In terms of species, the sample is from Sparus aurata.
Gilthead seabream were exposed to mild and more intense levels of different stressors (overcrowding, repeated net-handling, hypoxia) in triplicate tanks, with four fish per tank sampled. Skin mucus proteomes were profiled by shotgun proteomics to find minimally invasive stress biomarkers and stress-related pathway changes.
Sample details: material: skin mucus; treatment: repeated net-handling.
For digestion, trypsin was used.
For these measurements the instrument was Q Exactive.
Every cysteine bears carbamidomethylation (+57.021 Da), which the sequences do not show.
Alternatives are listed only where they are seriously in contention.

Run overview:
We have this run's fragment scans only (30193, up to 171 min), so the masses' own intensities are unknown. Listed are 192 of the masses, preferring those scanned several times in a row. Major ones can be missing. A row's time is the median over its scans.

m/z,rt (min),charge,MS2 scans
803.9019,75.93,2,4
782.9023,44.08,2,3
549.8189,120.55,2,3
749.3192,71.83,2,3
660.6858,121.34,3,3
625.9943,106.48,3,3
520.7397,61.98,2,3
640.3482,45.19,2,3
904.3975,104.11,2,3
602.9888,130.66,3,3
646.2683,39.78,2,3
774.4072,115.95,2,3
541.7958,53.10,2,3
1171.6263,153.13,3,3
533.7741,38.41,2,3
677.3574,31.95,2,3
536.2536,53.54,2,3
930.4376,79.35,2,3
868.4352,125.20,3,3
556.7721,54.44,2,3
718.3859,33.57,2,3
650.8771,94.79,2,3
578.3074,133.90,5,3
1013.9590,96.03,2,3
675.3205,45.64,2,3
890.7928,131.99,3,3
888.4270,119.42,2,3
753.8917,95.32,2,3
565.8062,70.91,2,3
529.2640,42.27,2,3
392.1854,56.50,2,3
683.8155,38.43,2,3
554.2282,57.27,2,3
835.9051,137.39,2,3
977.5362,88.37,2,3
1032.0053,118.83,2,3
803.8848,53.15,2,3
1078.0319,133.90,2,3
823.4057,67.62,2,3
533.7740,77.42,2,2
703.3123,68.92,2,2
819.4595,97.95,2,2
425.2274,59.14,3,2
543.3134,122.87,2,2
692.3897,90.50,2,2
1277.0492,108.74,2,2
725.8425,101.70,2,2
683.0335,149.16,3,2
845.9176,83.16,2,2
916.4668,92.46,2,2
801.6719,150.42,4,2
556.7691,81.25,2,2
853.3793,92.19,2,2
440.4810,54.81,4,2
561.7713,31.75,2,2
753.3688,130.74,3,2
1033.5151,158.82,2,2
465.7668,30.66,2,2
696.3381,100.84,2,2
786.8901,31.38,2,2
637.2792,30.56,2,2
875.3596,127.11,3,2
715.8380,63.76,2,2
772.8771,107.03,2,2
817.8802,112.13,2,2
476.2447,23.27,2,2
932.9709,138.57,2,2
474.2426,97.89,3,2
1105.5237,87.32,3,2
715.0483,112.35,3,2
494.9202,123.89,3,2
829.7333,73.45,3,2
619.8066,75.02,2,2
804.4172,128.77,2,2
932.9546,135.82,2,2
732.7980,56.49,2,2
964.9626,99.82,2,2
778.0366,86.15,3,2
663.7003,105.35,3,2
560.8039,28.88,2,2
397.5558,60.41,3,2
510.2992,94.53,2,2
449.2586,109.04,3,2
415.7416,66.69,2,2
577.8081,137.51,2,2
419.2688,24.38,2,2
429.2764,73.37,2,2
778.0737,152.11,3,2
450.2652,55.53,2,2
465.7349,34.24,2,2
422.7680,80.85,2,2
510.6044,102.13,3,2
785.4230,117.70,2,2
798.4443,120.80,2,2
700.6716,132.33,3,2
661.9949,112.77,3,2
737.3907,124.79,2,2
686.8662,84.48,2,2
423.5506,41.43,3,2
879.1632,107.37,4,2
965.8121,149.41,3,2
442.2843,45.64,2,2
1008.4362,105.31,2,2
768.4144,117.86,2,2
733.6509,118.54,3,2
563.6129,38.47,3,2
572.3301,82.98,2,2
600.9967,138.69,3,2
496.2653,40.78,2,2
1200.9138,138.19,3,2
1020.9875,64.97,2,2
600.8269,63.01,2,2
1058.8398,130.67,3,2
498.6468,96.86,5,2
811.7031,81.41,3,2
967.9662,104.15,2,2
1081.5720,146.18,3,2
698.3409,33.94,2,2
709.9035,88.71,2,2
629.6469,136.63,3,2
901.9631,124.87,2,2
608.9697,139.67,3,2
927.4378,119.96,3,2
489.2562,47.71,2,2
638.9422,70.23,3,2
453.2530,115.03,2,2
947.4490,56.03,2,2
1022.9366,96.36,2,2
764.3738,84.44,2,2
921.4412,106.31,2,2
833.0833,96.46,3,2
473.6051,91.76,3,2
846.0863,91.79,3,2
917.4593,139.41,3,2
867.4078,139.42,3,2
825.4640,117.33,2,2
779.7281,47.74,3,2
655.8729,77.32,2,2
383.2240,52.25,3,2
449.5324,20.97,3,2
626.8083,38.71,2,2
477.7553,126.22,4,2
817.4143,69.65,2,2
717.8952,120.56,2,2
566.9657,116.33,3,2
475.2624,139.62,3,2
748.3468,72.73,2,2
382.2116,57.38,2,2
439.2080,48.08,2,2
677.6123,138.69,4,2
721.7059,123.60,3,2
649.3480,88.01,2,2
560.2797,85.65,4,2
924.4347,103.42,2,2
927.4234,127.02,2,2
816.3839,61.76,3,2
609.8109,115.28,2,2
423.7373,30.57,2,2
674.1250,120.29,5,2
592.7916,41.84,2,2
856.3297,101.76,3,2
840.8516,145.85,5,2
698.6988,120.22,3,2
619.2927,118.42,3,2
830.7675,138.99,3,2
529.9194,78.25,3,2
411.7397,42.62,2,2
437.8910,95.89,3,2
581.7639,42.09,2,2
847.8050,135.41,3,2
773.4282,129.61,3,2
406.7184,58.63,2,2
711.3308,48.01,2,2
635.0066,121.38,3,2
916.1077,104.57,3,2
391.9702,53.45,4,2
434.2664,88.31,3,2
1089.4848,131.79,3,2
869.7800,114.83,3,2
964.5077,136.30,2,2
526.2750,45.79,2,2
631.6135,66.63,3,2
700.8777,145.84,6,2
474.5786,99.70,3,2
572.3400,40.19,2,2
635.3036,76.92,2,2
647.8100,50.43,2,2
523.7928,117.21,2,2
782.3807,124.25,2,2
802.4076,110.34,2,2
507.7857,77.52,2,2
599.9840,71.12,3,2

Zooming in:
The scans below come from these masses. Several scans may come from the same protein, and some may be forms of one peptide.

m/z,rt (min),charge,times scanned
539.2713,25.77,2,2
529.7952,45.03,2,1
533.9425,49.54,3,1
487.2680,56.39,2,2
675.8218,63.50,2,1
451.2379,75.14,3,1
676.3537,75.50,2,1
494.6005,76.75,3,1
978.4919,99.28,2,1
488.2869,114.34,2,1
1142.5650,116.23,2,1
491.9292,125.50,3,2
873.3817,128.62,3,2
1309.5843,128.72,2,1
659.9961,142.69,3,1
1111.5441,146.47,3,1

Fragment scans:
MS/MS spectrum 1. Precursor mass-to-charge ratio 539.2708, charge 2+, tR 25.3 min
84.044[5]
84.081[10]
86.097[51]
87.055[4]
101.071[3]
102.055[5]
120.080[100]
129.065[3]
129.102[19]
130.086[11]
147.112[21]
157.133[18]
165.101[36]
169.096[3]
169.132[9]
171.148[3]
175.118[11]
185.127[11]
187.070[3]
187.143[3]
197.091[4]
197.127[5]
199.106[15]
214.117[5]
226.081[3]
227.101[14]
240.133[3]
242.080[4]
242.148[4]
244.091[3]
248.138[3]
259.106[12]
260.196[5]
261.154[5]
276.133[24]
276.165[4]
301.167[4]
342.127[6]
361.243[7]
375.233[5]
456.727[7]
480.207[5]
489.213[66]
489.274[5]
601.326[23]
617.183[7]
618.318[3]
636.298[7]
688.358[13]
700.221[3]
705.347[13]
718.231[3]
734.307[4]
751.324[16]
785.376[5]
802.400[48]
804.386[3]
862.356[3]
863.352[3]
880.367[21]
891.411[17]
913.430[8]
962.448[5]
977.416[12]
Likeliest peptide: FQNSPEVTR
Probability correct: 99%
Close rivals: none in contention
Protein: Envoplakin-like (LOC115575925, A0A671TZM8)
Assignments: [(175.118, "y1"), (276.165, "y2"), (375.233, "y3"), (601.326, "y5"), (301.167, "y5²⁺"), (688.358, "y6"), (802.400, "y7"), (276.133, "b2"), (785.376, "y7-NH3"), (913.430, "y8-NH3"), (456.727, "y8-H2O²⁺"), (259.106, "b2-NH3"), (248.138, "a2"), (84.044, "Imm-E-H2O"), (87.055, "Imm-N"), (101.071, "Imm-Q"), (102.055, "Imm-E"), (120.080, "Imm-F")]

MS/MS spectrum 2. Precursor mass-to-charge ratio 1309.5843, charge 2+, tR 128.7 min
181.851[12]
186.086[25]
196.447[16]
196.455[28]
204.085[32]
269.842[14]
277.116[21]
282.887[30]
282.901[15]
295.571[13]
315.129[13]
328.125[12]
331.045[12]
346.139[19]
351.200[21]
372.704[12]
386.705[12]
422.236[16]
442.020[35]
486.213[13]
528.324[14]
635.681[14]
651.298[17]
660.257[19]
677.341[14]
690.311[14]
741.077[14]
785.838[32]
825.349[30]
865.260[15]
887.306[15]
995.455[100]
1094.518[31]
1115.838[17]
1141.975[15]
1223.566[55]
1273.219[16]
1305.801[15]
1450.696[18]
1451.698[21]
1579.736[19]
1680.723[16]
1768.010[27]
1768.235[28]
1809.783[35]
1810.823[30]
Likeliest peptide: ESFEGQMTEENIEVGICNEAGFK
Probability correct: 90%
Close rivals: none in contention
Protein: Proteasome subunit alpha type (PSMA2, A0A671WDG8)
Assignments: [(351.200, "y3"), (422.236, "y4"), (825.349, "y7"), (995.455, "y9"), (1094.518, "y10"), (1223.566, "y11"), (1450.696, "y13"), (1579.736, "y14"), (346.139, "b3-H2O"), (660.257, "b6-H2O"), (315.129, "int(EGQ)"), (486.213, "int(EENI)"), (1451.698, "y13 13C")]

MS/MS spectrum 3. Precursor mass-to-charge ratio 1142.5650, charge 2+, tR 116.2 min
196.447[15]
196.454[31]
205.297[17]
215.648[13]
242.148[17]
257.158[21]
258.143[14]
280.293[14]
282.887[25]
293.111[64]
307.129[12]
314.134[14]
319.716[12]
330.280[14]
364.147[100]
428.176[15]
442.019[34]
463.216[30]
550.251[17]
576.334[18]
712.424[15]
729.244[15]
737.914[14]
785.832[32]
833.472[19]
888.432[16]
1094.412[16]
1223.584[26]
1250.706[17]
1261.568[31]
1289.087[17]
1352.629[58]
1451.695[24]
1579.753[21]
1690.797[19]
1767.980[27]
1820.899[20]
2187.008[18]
Likeliest peptide: YEAVLQQVETCEGSLSTLQK isolated at M+1
Probability correct: 90%
Close rivals: none in contention
Protein: Olfactomedin-like (LOC115586035, A0A671WGU0)
Assignments: [(576.334, "y5"), (833.472, "y8"), (1223.584, "y11"), (1352.629, "y12"), (1451.695, "y13"), (1579.753, "y14"), (1820.899, "y16"), (293.111, "b2"), (364.147, "b3"), (463.216, "b4"), (257.158, "y2-H2O"), (258.143, "y2-NH3"), (1690.797, "y15-NH3"), (242.148, "int(LQ)")]

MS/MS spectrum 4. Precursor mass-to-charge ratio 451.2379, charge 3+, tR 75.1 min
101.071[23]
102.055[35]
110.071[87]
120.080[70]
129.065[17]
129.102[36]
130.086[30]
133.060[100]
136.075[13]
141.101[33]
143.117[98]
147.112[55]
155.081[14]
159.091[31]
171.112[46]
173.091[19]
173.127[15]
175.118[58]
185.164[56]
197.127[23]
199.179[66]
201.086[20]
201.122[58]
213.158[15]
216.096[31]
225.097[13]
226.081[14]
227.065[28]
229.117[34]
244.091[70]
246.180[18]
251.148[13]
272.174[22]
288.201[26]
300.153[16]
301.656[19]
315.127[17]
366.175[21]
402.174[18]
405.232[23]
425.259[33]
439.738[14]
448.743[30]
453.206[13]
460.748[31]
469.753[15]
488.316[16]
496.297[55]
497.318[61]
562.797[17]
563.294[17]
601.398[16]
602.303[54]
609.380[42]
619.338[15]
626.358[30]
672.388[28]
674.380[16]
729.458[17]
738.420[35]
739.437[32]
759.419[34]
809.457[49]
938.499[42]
Likeliest peptide: DQAVEAELAHLR
Probability correct: 99%
Close rivals: none in contention
Protein: Envoplakin-like (LOC115575925, A0A671TZM8)
Assignments: [(175.118, "y1"), (288.201, "y2"), (425.259, "y3"), (496.297, "y4"), (609.380, "y5"), (738.420, "y6"), (809.457, "y7"), (405.232, "y7²⁺"), (938.499, "y8"), (469.753, "y8²⁺"), (244.091, "b2"), (315.127, "b3"), (460.748, "y8-H2O²⁺"), (226.081, "b2-H2O"), (227.065, "b2-NH3"), (216.096, "a2"), (300.153, "int(AVE)"), (101.071, "Imm-Q"), (102.055, "Imm-E"), (110.071, "Imm-H")]

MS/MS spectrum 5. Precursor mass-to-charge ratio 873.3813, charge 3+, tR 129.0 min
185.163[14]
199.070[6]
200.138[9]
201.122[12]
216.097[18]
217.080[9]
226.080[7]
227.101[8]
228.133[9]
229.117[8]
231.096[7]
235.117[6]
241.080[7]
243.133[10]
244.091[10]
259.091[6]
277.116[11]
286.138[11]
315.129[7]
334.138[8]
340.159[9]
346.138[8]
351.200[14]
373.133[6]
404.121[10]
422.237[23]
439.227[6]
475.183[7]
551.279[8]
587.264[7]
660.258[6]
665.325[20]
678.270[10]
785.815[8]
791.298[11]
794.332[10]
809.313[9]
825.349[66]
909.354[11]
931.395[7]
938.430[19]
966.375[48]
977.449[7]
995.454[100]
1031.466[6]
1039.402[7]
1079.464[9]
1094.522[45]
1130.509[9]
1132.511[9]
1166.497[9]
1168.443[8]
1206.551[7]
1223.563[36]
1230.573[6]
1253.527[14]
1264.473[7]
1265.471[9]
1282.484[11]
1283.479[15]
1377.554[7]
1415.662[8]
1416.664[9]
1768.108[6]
The same neutral mass as scan 2, at another charge and at about the same time. Recurring here: that scan's y3, y4, y7, y9, y10 and y11.
Likeliest peptide: ESFEGQMTEENIEVGICNEAGFK
Probability correct: 99%
Close rivals: none in contention
Protein: Proteasome subunit alpha type (PSMA2, A0A671WDG8)
Assignments: [(351.200, "y3"), (422.237, "y4"), (551.279, "y5"), (665.325, "y6"), (825.349, "y7"), (938.430, "y8"), (995.454, "y9"), (1094.522, "y10"), (1223.563, "y11"), (217.080, "b2"), (678.270, "b6"), (809.313, "b7"), (1039.402, "b9"), (1168.443, "b10"), (1282.484, "b11"), (977.449, "y9-H2O"), (1206.551, "y11-NH3"), (199.070, "b2-H2O"), (346.138, "b3-H2O"), (475.183, "b4-H2O"), (660.258, "b6-H2O"), (791.298, "b7-H2O"), (1264.473, "b11-H2O"), (1377.554, "b12-H2O"), (200.138, "int(NI-CO)"), (201.122, "int(EV-CO)"), (216.097, "int(EN-CO)"), (226.080, "int(EN-H2O)"), (228.133, "int(NI)"), (229.117, "int(EV)"), (231.096, "int(TE)"), (241.080, "int(EE-H2O)"), (243.133, "int(IE)"), (244.091, "int(EN)"), (259.091, "int(EE)"), (277.116, "int(FE)"), (286.138, "int(EVG)"), (315.129, "int(EGQ)"), (334.138, "int(FEG)"), (373.133, "int(EEN)"), (404.121, "int(CNE)"), (1265.471, "b11-H2O 13C"), (1283.479, "b11 13C")]

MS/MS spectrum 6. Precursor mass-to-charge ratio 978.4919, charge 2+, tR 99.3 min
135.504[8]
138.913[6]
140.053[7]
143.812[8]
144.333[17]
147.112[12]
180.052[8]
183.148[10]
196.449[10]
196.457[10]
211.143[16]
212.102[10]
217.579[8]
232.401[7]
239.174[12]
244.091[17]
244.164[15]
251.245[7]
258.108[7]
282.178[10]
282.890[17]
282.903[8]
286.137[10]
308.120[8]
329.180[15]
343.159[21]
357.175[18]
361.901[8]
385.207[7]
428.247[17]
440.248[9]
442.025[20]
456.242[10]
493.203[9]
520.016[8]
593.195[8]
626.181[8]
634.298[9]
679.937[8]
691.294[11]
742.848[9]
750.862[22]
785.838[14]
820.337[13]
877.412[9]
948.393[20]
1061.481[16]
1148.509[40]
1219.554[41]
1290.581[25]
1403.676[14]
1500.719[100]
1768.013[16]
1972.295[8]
Likeliest peptide: VADGLPLAASIQEDEQSGR
Probability correct: 99%
Close rivals: none in contention
Protein: a variant or close relative of SEC22 homolog B, vesicle trafficking protein b (SEC22B, A0A671X4S9)
Assignments: [(691.294, "y6"), (820.337, "y7"), (948.393, "y8"), (1061.481, "y9"), (1148.509, "y10"), (1219.554, "y11"), (1290.581, "y12"), (1403.676, "y13"), (1500.719, "y14"), (750.862, "y14²⁺"), (286.137, "b3"), (343.159, "b4"), (456.242, "b5"), (428.247, "a5"), (183.148, "int(LP-CO)"), (211.143, "int(LP)"), (244.091, "int(ADG)"), (258.108, "int(QE)"), (282.178, "int(PLA)"), (329.180, "int(SIQ)"), (357.175, "int(ADGL)"), (440.248, "int(PLAAS)")]

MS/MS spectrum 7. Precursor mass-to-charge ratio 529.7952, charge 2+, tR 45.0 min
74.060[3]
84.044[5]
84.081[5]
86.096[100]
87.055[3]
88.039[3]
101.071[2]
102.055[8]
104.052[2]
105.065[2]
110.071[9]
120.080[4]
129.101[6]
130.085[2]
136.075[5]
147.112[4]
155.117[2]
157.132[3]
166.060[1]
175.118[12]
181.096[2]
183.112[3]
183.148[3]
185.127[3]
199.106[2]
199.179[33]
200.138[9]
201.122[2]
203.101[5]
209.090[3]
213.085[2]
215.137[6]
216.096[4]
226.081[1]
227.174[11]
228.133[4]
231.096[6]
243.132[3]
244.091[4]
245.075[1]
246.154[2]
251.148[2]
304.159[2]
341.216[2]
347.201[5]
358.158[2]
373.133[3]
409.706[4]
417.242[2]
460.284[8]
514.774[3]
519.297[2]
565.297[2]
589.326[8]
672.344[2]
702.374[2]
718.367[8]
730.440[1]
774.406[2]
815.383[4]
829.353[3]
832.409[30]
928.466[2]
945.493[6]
Likeliest peptide: ILNEEITAR
Probability correct: 99%
Close rivals: none in contention
Protein: Envoplakin-like (LOC115575925, A0A671TZM8)
Assignments: [(175.118, "y1"), (246.154, "y2"), (347.201, "y3"), (460.284, "y4"), (589.326, "y5"), (718.367, "y6"), (832.409, "y7"), (945.493, "y8"), (227.174, "b2"), (341.216, "b3"), (815.383, "y7-NH3"), (928.466, "y8-NH3"), (199.179, "a2"), (200.138, "int(LN-CO)"), (215.137, "int(IT)"), (216.096, "int(NE-CO)"), (226.081, "int(NE-H2O)"), (228.133, "int(LN)"), (243.132, "int(EI)"), (244.091, "int(NE)"), (373.133, "int(NEE)"), (74.060, "Imm-T"), (84.044, "Imm-E-H2O"), (86.096, "Imm-L/I"), (87.055, "Imm-N"), (102.055, "Imm-E")]

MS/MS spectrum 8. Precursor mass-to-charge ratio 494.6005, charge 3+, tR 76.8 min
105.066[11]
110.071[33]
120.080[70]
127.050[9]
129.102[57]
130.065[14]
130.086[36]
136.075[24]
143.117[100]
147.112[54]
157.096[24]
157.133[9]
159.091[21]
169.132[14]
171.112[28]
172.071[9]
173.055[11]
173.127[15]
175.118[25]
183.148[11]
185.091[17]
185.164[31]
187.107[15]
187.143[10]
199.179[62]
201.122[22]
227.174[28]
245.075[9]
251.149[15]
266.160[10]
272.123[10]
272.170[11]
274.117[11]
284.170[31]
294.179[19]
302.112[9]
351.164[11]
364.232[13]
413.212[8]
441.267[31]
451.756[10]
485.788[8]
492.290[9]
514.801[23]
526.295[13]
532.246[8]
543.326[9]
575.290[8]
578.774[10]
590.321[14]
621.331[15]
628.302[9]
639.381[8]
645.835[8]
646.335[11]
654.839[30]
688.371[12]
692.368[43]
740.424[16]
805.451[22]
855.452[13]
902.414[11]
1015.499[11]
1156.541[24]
Likeliest peptide: ILVGDEDTLLEHK
Probability correct: 99%
Close rivals: none in contention
Protein: Nuclear pore complex protein Nup85 (NUP85, A0A671XDD7)
Assignments: [(147.112, "y1"), (284.170, "y2"), (413.212, "y3"), (526.295, "y4"), (639.381, "y5"), (740.424, "y6"), (855.452, "y7"), (1156.541, "y10"), (578.774, "y10²⁺"), (628.302, "y11²⁺"), (227.174, "b2"), (129.102, "y1-H2O"), (130.086, "y1-NH3"), (266.160, "y2-H2O"), (199.179, "a2"), (272.123, "int(VGD)"), (110.071, "Imm-H")]
Another precursor seems to contribute: SPIAEAVFR (2+), giving y1 175.118, b2 185.091, y4 492.290, y5 621.331, y6 692.368, y7 805.451

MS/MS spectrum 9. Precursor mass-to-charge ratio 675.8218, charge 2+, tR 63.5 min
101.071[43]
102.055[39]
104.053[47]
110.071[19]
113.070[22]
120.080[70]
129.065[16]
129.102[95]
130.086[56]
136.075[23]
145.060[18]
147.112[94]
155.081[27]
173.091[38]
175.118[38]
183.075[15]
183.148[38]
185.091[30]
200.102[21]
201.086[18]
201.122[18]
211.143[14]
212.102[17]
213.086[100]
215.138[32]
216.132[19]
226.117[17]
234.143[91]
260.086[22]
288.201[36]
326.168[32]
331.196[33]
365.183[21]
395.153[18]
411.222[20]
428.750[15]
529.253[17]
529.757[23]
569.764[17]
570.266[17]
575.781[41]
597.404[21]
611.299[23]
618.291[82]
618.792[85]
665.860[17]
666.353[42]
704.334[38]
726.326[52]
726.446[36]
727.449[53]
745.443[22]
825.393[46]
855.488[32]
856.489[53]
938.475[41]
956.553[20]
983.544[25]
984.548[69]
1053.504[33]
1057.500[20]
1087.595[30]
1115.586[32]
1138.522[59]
Likeliest peptide: EAPDLVDAEYTK
Probability correct: 99%
Close rivals: none in contention
Protein: Protein O-glucosyltransferase 1 (POGLUT1, A0A671UGS6)
Assignments: [(147.112, "y1"), (411.222, "y3"), (611.299, "y5"), (726.326, "y6"), (825.393, "y7"), (938.475, "y8"), (1053.504, "y9"), (575.781, "y10²⁺"), (201.086, "b2"), (129.102, "y1-H2O"), (130.086, "y1-NH3"), (183.075, "b2-H2O"), (395.153, "b4-H2O"), (102.055, "a1"), (173.091, "a2"), (326.168, "int(PDL)"), (136.075, "Imm-Y")]
Another precursor seems to contribute: RIITLEEQMSK (2+), giving y2 234.143, y3 365.183, b5 597.404, b6 726.446, b7 855.488, b8 983.544

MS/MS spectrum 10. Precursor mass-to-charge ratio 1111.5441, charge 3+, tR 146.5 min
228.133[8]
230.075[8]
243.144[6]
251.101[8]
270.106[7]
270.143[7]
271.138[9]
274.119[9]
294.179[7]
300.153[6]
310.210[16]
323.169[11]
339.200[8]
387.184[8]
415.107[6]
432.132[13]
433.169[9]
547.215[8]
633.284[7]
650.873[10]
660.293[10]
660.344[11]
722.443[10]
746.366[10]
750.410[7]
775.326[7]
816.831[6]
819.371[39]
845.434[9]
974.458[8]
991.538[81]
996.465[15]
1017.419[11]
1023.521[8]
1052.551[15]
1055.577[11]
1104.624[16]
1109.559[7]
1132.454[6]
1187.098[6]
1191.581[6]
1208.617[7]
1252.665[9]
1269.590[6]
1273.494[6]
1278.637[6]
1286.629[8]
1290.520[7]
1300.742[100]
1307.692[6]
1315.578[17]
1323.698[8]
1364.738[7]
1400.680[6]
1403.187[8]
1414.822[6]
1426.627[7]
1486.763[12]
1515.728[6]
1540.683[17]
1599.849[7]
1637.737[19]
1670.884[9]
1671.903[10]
Likeliest peptide: DNSDVDIEADETGLWALYATVGNHGNLVVSR isolated at M+2
Probability correct: 90%
Close rivals: none in contention
Protein: Olfactomedin-like (LOC115586035, A0A671WGU0)
Assignments: [(1052.551, "y10"), (1252.665, "y12"), (1323.698, "y13"), (1486.763, "y14"), (1599.849, "y15"), (1670.884, "y16"), (1286.629, "y24²⁺"), (1400.680, "y26²⁺"), (230.075, "b2"), (432.132, "b4"), (415.107, "b4-NH3")]

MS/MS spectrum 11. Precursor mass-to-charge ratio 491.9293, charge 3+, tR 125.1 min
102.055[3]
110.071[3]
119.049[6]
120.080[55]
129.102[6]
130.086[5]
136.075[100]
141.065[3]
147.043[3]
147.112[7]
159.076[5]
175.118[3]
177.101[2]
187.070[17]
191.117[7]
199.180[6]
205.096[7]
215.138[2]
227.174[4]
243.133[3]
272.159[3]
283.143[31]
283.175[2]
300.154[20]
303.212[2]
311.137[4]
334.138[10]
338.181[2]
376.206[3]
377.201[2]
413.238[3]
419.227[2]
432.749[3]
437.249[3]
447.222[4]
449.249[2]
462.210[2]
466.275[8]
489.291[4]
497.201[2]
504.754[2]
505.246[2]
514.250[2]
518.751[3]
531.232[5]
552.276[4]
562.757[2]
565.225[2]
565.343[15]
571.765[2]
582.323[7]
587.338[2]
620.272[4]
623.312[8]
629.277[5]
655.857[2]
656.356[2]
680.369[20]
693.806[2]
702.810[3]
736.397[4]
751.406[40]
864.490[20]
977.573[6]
Likeliest peptide: YFGELLADVYRK
Probability correct: 99%
Close rivals: none in contention
Protein: POF1B helix-loop-helix domain-containing protein (pof1b, A0A671VT07)
Assignments: [(147.112, "y1"), (303.212, "y2"), (466.275, "y3"), (565.343, "y4"), (283.175, "y4²⁺"), (680.369, "y5"), (751.406, "y6"), (376.206, "y6²⁺"), (864.490, "y7"), (432.749, "y7²⁺"), (977.573, "y8"), (489.291, "y8²⁺"), (582.323, "y10²⁺"), (655.857, "y11²⁺"), (311.137, "b2"), (497.201, "b4"), (129.102, "y1-H2O"), (130.086, "y1-NH3"), (449.249, "y3-NH3"), (283.143, "a2"), (159.076, "int(GE-CO)"), (177.101, "int(FG-CO)"), (187.070, "int(GE)"), (199.180, "int(LL-CO)"), (205.096, "int(FG)"), (215.138, "int(EL-CO)"), (227.174, "int(LL)"), (243.133, "int(EL)"), (300.154, "int(GEL)"), (334.138, "int(FGE)"), (413.238, "int(GELL)"), (447.222, "int(FGEL)"), (102.055, "Imm-E"), (120.080, "Imm-F"), (136.075, "Imm-Y"), (656.356, "y11²⁺ 13C")]

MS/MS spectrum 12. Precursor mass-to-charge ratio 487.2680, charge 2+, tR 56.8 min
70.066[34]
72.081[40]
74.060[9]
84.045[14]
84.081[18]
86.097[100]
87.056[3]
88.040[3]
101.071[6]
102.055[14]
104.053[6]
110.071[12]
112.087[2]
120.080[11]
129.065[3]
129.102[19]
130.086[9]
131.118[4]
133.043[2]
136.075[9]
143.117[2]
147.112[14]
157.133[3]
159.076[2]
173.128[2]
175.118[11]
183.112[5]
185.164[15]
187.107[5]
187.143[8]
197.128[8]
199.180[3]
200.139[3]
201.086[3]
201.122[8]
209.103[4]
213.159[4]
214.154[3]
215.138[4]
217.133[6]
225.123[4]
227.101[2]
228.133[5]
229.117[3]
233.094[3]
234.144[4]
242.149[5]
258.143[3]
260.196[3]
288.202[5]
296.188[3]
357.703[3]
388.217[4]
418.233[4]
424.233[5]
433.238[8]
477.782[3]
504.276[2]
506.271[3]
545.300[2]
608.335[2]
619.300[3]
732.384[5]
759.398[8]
Likeliest peptide: IQLDSELR
Probability correct: 95%
Close rivals: none in contention
Protein: Envoplakin-like (LOC115575925, A0A671TZM8)
Assignments: [(175.118, "y1"), (288.202, "y2"), (504.276, "y4"), (619.300, "y5"), (732.384, "y6"), (242.149, "b2"), (225.123, "b2-NH3"), (214.154, "a2"), (84.045, "Imm-E-H2O"), (86.097, "Imm-L/I"), (88.040, "Imm-D"), (101.071, "Imm-Q"), (102.055, "Imm-E"), (112.087, "Imm-R-NH3")]

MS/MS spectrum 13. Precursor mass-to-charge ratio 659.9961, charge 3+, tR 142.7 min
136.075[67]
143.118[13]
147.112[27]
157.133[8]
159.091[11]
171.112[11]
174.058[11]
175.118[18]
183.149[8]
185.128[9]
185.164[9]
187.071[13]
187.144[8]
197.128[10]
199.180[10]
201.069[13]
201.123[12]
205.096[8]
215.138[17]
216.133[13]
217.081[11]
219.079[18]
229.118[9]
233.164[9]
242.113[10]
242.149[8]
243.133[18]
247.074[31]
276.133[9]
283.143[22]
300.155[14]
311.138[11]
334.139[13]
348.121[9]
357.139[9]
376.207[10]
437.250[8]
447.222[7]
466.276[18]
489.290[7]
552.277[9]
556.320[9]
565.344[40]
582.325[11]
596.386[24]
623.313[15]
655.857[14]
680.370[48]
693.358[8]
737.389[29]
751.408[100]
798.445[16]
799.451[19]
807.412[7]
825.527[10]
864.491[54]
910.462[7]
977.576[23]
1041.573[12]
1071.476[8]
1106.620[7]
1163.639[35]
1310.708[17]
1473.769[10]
Likeliest peptide: MDTRYFGELLADVYRK isolated at M+1
Probability correct: 90%
Close rivals: none in contention
Protein: POF1B helix-loop-helix domain-containing protein (pof1b, A0A671VT07)
Assignments: [(147.112, "y1"), (466.276, "y3"), (565.344, "y4"), (680.370, "y5"), (751.408, "y6"), (376.207, "y6²⁺"), (864.491, "y7"), (977.576, "y8"), (489.290, "y8²⁺"), (1106.620, "y9"), (1163.639, "y10"), (582.325, "y10²⁺"), (1310.708, "y11"), (655.857, "y11²⁺"), (1473.769, "y12"), (737.389, "y12²⁺"), (247.074, "b2"), (348.121, "b3"), (219.079, "a2"), (157.133, "int(LA-CO)"), (185.128, "int(LA)"), (187.071, "int(GE)"), (205.096, "int(FG)"), (215.138, "int(EL-CO)"), (217.081, "int(DT)"), (243.133, "int(EL)"), (283.143, "int(YF-CO)"), (300.155, "int(GEL)"), (311.138, "int(YF)"), (334.139, "int(FGE)"), (447.222, "int(FGEL)"), (136.075, "Imm-Y")]

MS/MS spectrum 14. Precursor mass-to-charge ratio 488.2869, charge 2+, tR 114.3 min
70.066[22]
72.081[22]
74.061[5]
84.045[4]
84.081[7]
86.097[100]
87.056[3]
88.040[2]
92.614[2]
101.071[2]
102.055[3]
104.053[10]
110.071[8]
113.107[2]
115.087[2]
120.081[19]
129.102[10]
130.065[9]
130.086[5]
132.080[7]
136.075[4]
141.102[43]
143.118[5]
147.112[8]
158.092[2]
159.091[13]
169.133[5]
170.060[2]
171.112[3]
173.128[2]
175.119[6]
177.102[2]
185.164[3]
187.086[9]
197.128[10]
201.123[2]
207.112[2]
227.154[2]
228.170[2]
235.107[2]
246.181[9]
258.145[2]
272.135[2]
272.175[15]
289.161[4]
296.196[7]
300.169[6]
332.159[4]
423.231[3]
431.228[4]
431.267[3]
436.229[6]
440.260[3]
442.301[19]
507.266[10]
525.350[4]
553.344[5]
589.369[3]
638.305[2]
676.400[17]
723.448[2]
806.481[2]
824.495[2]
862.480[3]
Likeliest peptide: LWSFPVVK
Probability correct: 99%
Close rivals: none in contention
Protein: Olfactomedin-like (LOC115586035, A0A671WGU0)
Assignments: [(147.112, "y1"), (246.181, "y2"), (442.301, "y4"), (589.369, "y5"), (676.400, "y6"), (862.480, "y7"), (300.169, "b2"), (129.102, "y1-H2O"), (130.086, "y1-NH3"), (228.170, "y2-H2O"), (423.231, "y7-NH3²⁺"), (272.175, "a2"), (169.133, "int(PV-CO)"), (197.128, "int(PV)"), (207.112, "int(SF-CO)"), (235.107, "int(SF)"), (296.196, "int(PVV)"), (332.159, "int(SFP)"), (431.228, "int(SFPV)"), (70.066, "Imm-P"), (72.081, "Imm-V"), (84.081, "Imm-K-NH3"), (86.097, "Imm-L/I"), (120.081, "Imm-F"), (159.091, "Imm-W")]

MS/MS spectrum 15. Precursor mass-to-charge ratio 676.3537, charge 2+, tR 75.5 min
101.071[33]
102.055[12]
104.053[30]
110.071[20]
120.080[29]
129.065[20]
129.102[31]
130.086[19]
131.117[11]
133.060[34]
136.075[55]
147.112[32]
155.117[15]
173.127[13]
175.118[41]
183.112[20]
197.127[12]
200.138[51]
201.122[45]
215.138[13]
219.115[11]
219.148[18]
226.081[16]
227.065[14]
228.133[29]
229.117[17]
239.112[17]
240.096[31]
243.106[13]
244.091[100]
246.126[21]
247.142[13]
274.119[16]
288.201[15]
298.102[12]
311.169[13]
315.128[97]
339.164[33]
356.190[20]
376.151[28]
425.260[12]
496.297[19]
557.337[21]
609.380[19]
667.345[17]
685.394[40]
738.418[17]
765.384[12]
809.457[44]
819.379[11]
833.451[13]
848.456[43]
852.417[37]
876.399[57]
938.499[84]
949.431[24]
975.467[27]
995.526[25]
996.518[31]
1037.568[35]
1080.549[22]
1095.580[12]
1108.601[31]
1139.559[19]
The same neutral mass as scan 4, at another charge and at about the same time. Shared peaks include scan 4's y1, y2, y3, y4, y5, y6, y7 and y8.
Likeliest peptide: DQAVEAELAHLR
Probability correct: 99%
Close rivals: none in contention
Protein: Envoplakin-like (LOC115575925, A0A671TZM8)
Assignments: [(175.118, "y1"), (288.201, "y2"), (425.260, "y3"), (496.297, "y4"), (609.380, "y5"), (738.418, "y6"), (809.457, "y7"), (938.499, "y8"), (1037.568, "y9"), (1108.601, "y10"), (244.091, "b2"), (315.128, "b3"), (226.081, "b2-H2O"), (227.065, "b2-NH3"), (298.102, "b3-NH3"), (667.345, "parent-H2O²⁺"), (101.071, "Imm-Q"), (102.055, "Imm-E"), (110.071, "Imm-H")]

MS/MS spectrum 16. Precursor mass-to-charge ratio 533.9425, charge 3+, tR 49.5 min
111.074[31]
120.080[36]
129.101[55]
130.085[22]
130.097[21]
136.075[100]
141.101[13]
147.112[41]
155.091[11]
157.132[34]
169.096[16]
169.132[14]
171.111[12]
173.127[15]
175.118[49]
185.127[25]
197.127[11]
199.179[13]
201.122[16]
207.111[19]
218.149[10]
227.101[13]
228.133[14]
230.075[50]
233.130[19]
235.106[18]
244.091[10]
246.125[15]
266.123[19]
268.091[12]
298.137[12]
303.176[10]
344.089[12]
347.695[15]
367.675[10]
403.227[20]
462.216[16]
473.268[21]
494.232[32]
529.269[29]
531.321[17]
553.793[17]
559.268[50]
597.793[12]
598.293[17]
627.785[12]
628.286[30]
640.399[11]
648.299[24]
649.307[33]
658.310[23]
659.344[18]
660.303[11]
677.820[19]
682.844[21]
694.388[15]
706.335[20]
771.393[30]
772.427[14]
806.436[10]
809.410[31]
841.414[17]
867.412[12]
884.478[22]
Likeliest peptide: HQLDPSIDYKVER
Probability correct: 99%
Close rivals: none in contention
Protein: POF1B helix-loop-helix domain-containing protein (pof1b, A0A671VT07)
Assignments: [(175.118, "y1"), (403.227, "y3"), (531.321, "y4"), (694.388, "y5"), (347.695, "y5²⁺"), (809.410, "y6"), (553.793, "y9²⁺"), (266.123, "b2"), (494.232, "b4"), (660.303, "b6-H2O"), (136.075, "Imm-Y")]

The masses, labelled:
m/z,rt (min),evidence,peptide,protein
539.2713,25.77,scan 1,FQNSPEVTR,Envoplakin-like (A0A671TZM8)
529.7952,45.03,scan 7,ILNEEITAR,Envoplakin-like (A0A671TZM8)
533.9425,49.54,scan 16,HQLDPSIDYKVER,pof1b
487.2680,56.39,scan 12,IQLDSELR,Envoplakin-like (A0A671TZM8)
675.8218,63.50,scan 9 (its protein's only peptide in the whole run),EAPDLVDAEYTK,POGLUT1 (rests on one peptide)
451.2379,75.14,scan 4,DQAVEAELAHLR,Envoplakin-like (A0A671TZM8)
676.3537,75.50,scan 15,DQAVEAELAHLR,Envoplakin-like (A0A671TZM8)
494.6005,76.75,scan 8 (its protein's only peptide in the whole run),ILVGDEDTLLEHK,NUP85 (rests on one peptide)
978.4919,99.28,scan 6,VADGLPLAASIQEDEQSGR,a variant or close relative of SEC22B
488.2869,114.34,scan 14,LWSFPVVK,Olfactomedin-like (A0A671WGU0)
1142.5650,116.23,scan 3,YEAVLQQVETCEGSLSTLQK isolated at M+1,Olfactomedin-like (A0A671WGU0)
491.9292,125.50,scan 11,YFGELLADVYRK,pof1b
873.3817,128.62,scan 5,ESFEGQMTEENIEVGICNEAGFK,PSMA2
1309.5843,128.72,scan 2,ESFEGQMTEENIEVGICNEAGFK,PSMA2
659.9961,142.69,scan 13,MDTRYFGELLADVYRK isolated at M+1,pof1b
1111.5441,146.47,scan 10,DNSDVDIEADETGLWALYATVGNHGNLVVSR isolated at M+2,Olfactomedin-like (A0A671WGU0)

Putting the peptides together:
- Scans 1, 4, 7, 12 and 15: 4 peptides of Envoplakin-like (LOC115575925, A0A671TZM8). These scans cover residues 939-947, 1073-1081, 1112-1119 and 1206-1217 of its 1709 residues.
- Scans 3, 10 and 14: 3 peptides of Olfactomedin-like (LOC115586035, A0A671WGU0). These scans cover residues 40-67 and 334-364 of its 465 residues.
- Scans 11, 13 and 16: 3 peptides of POF1B helix-loop-helix domain-containing protein (pof1b, A0A671VT07). These scans cover residues 1-16 and 36-48 of its 348 residues.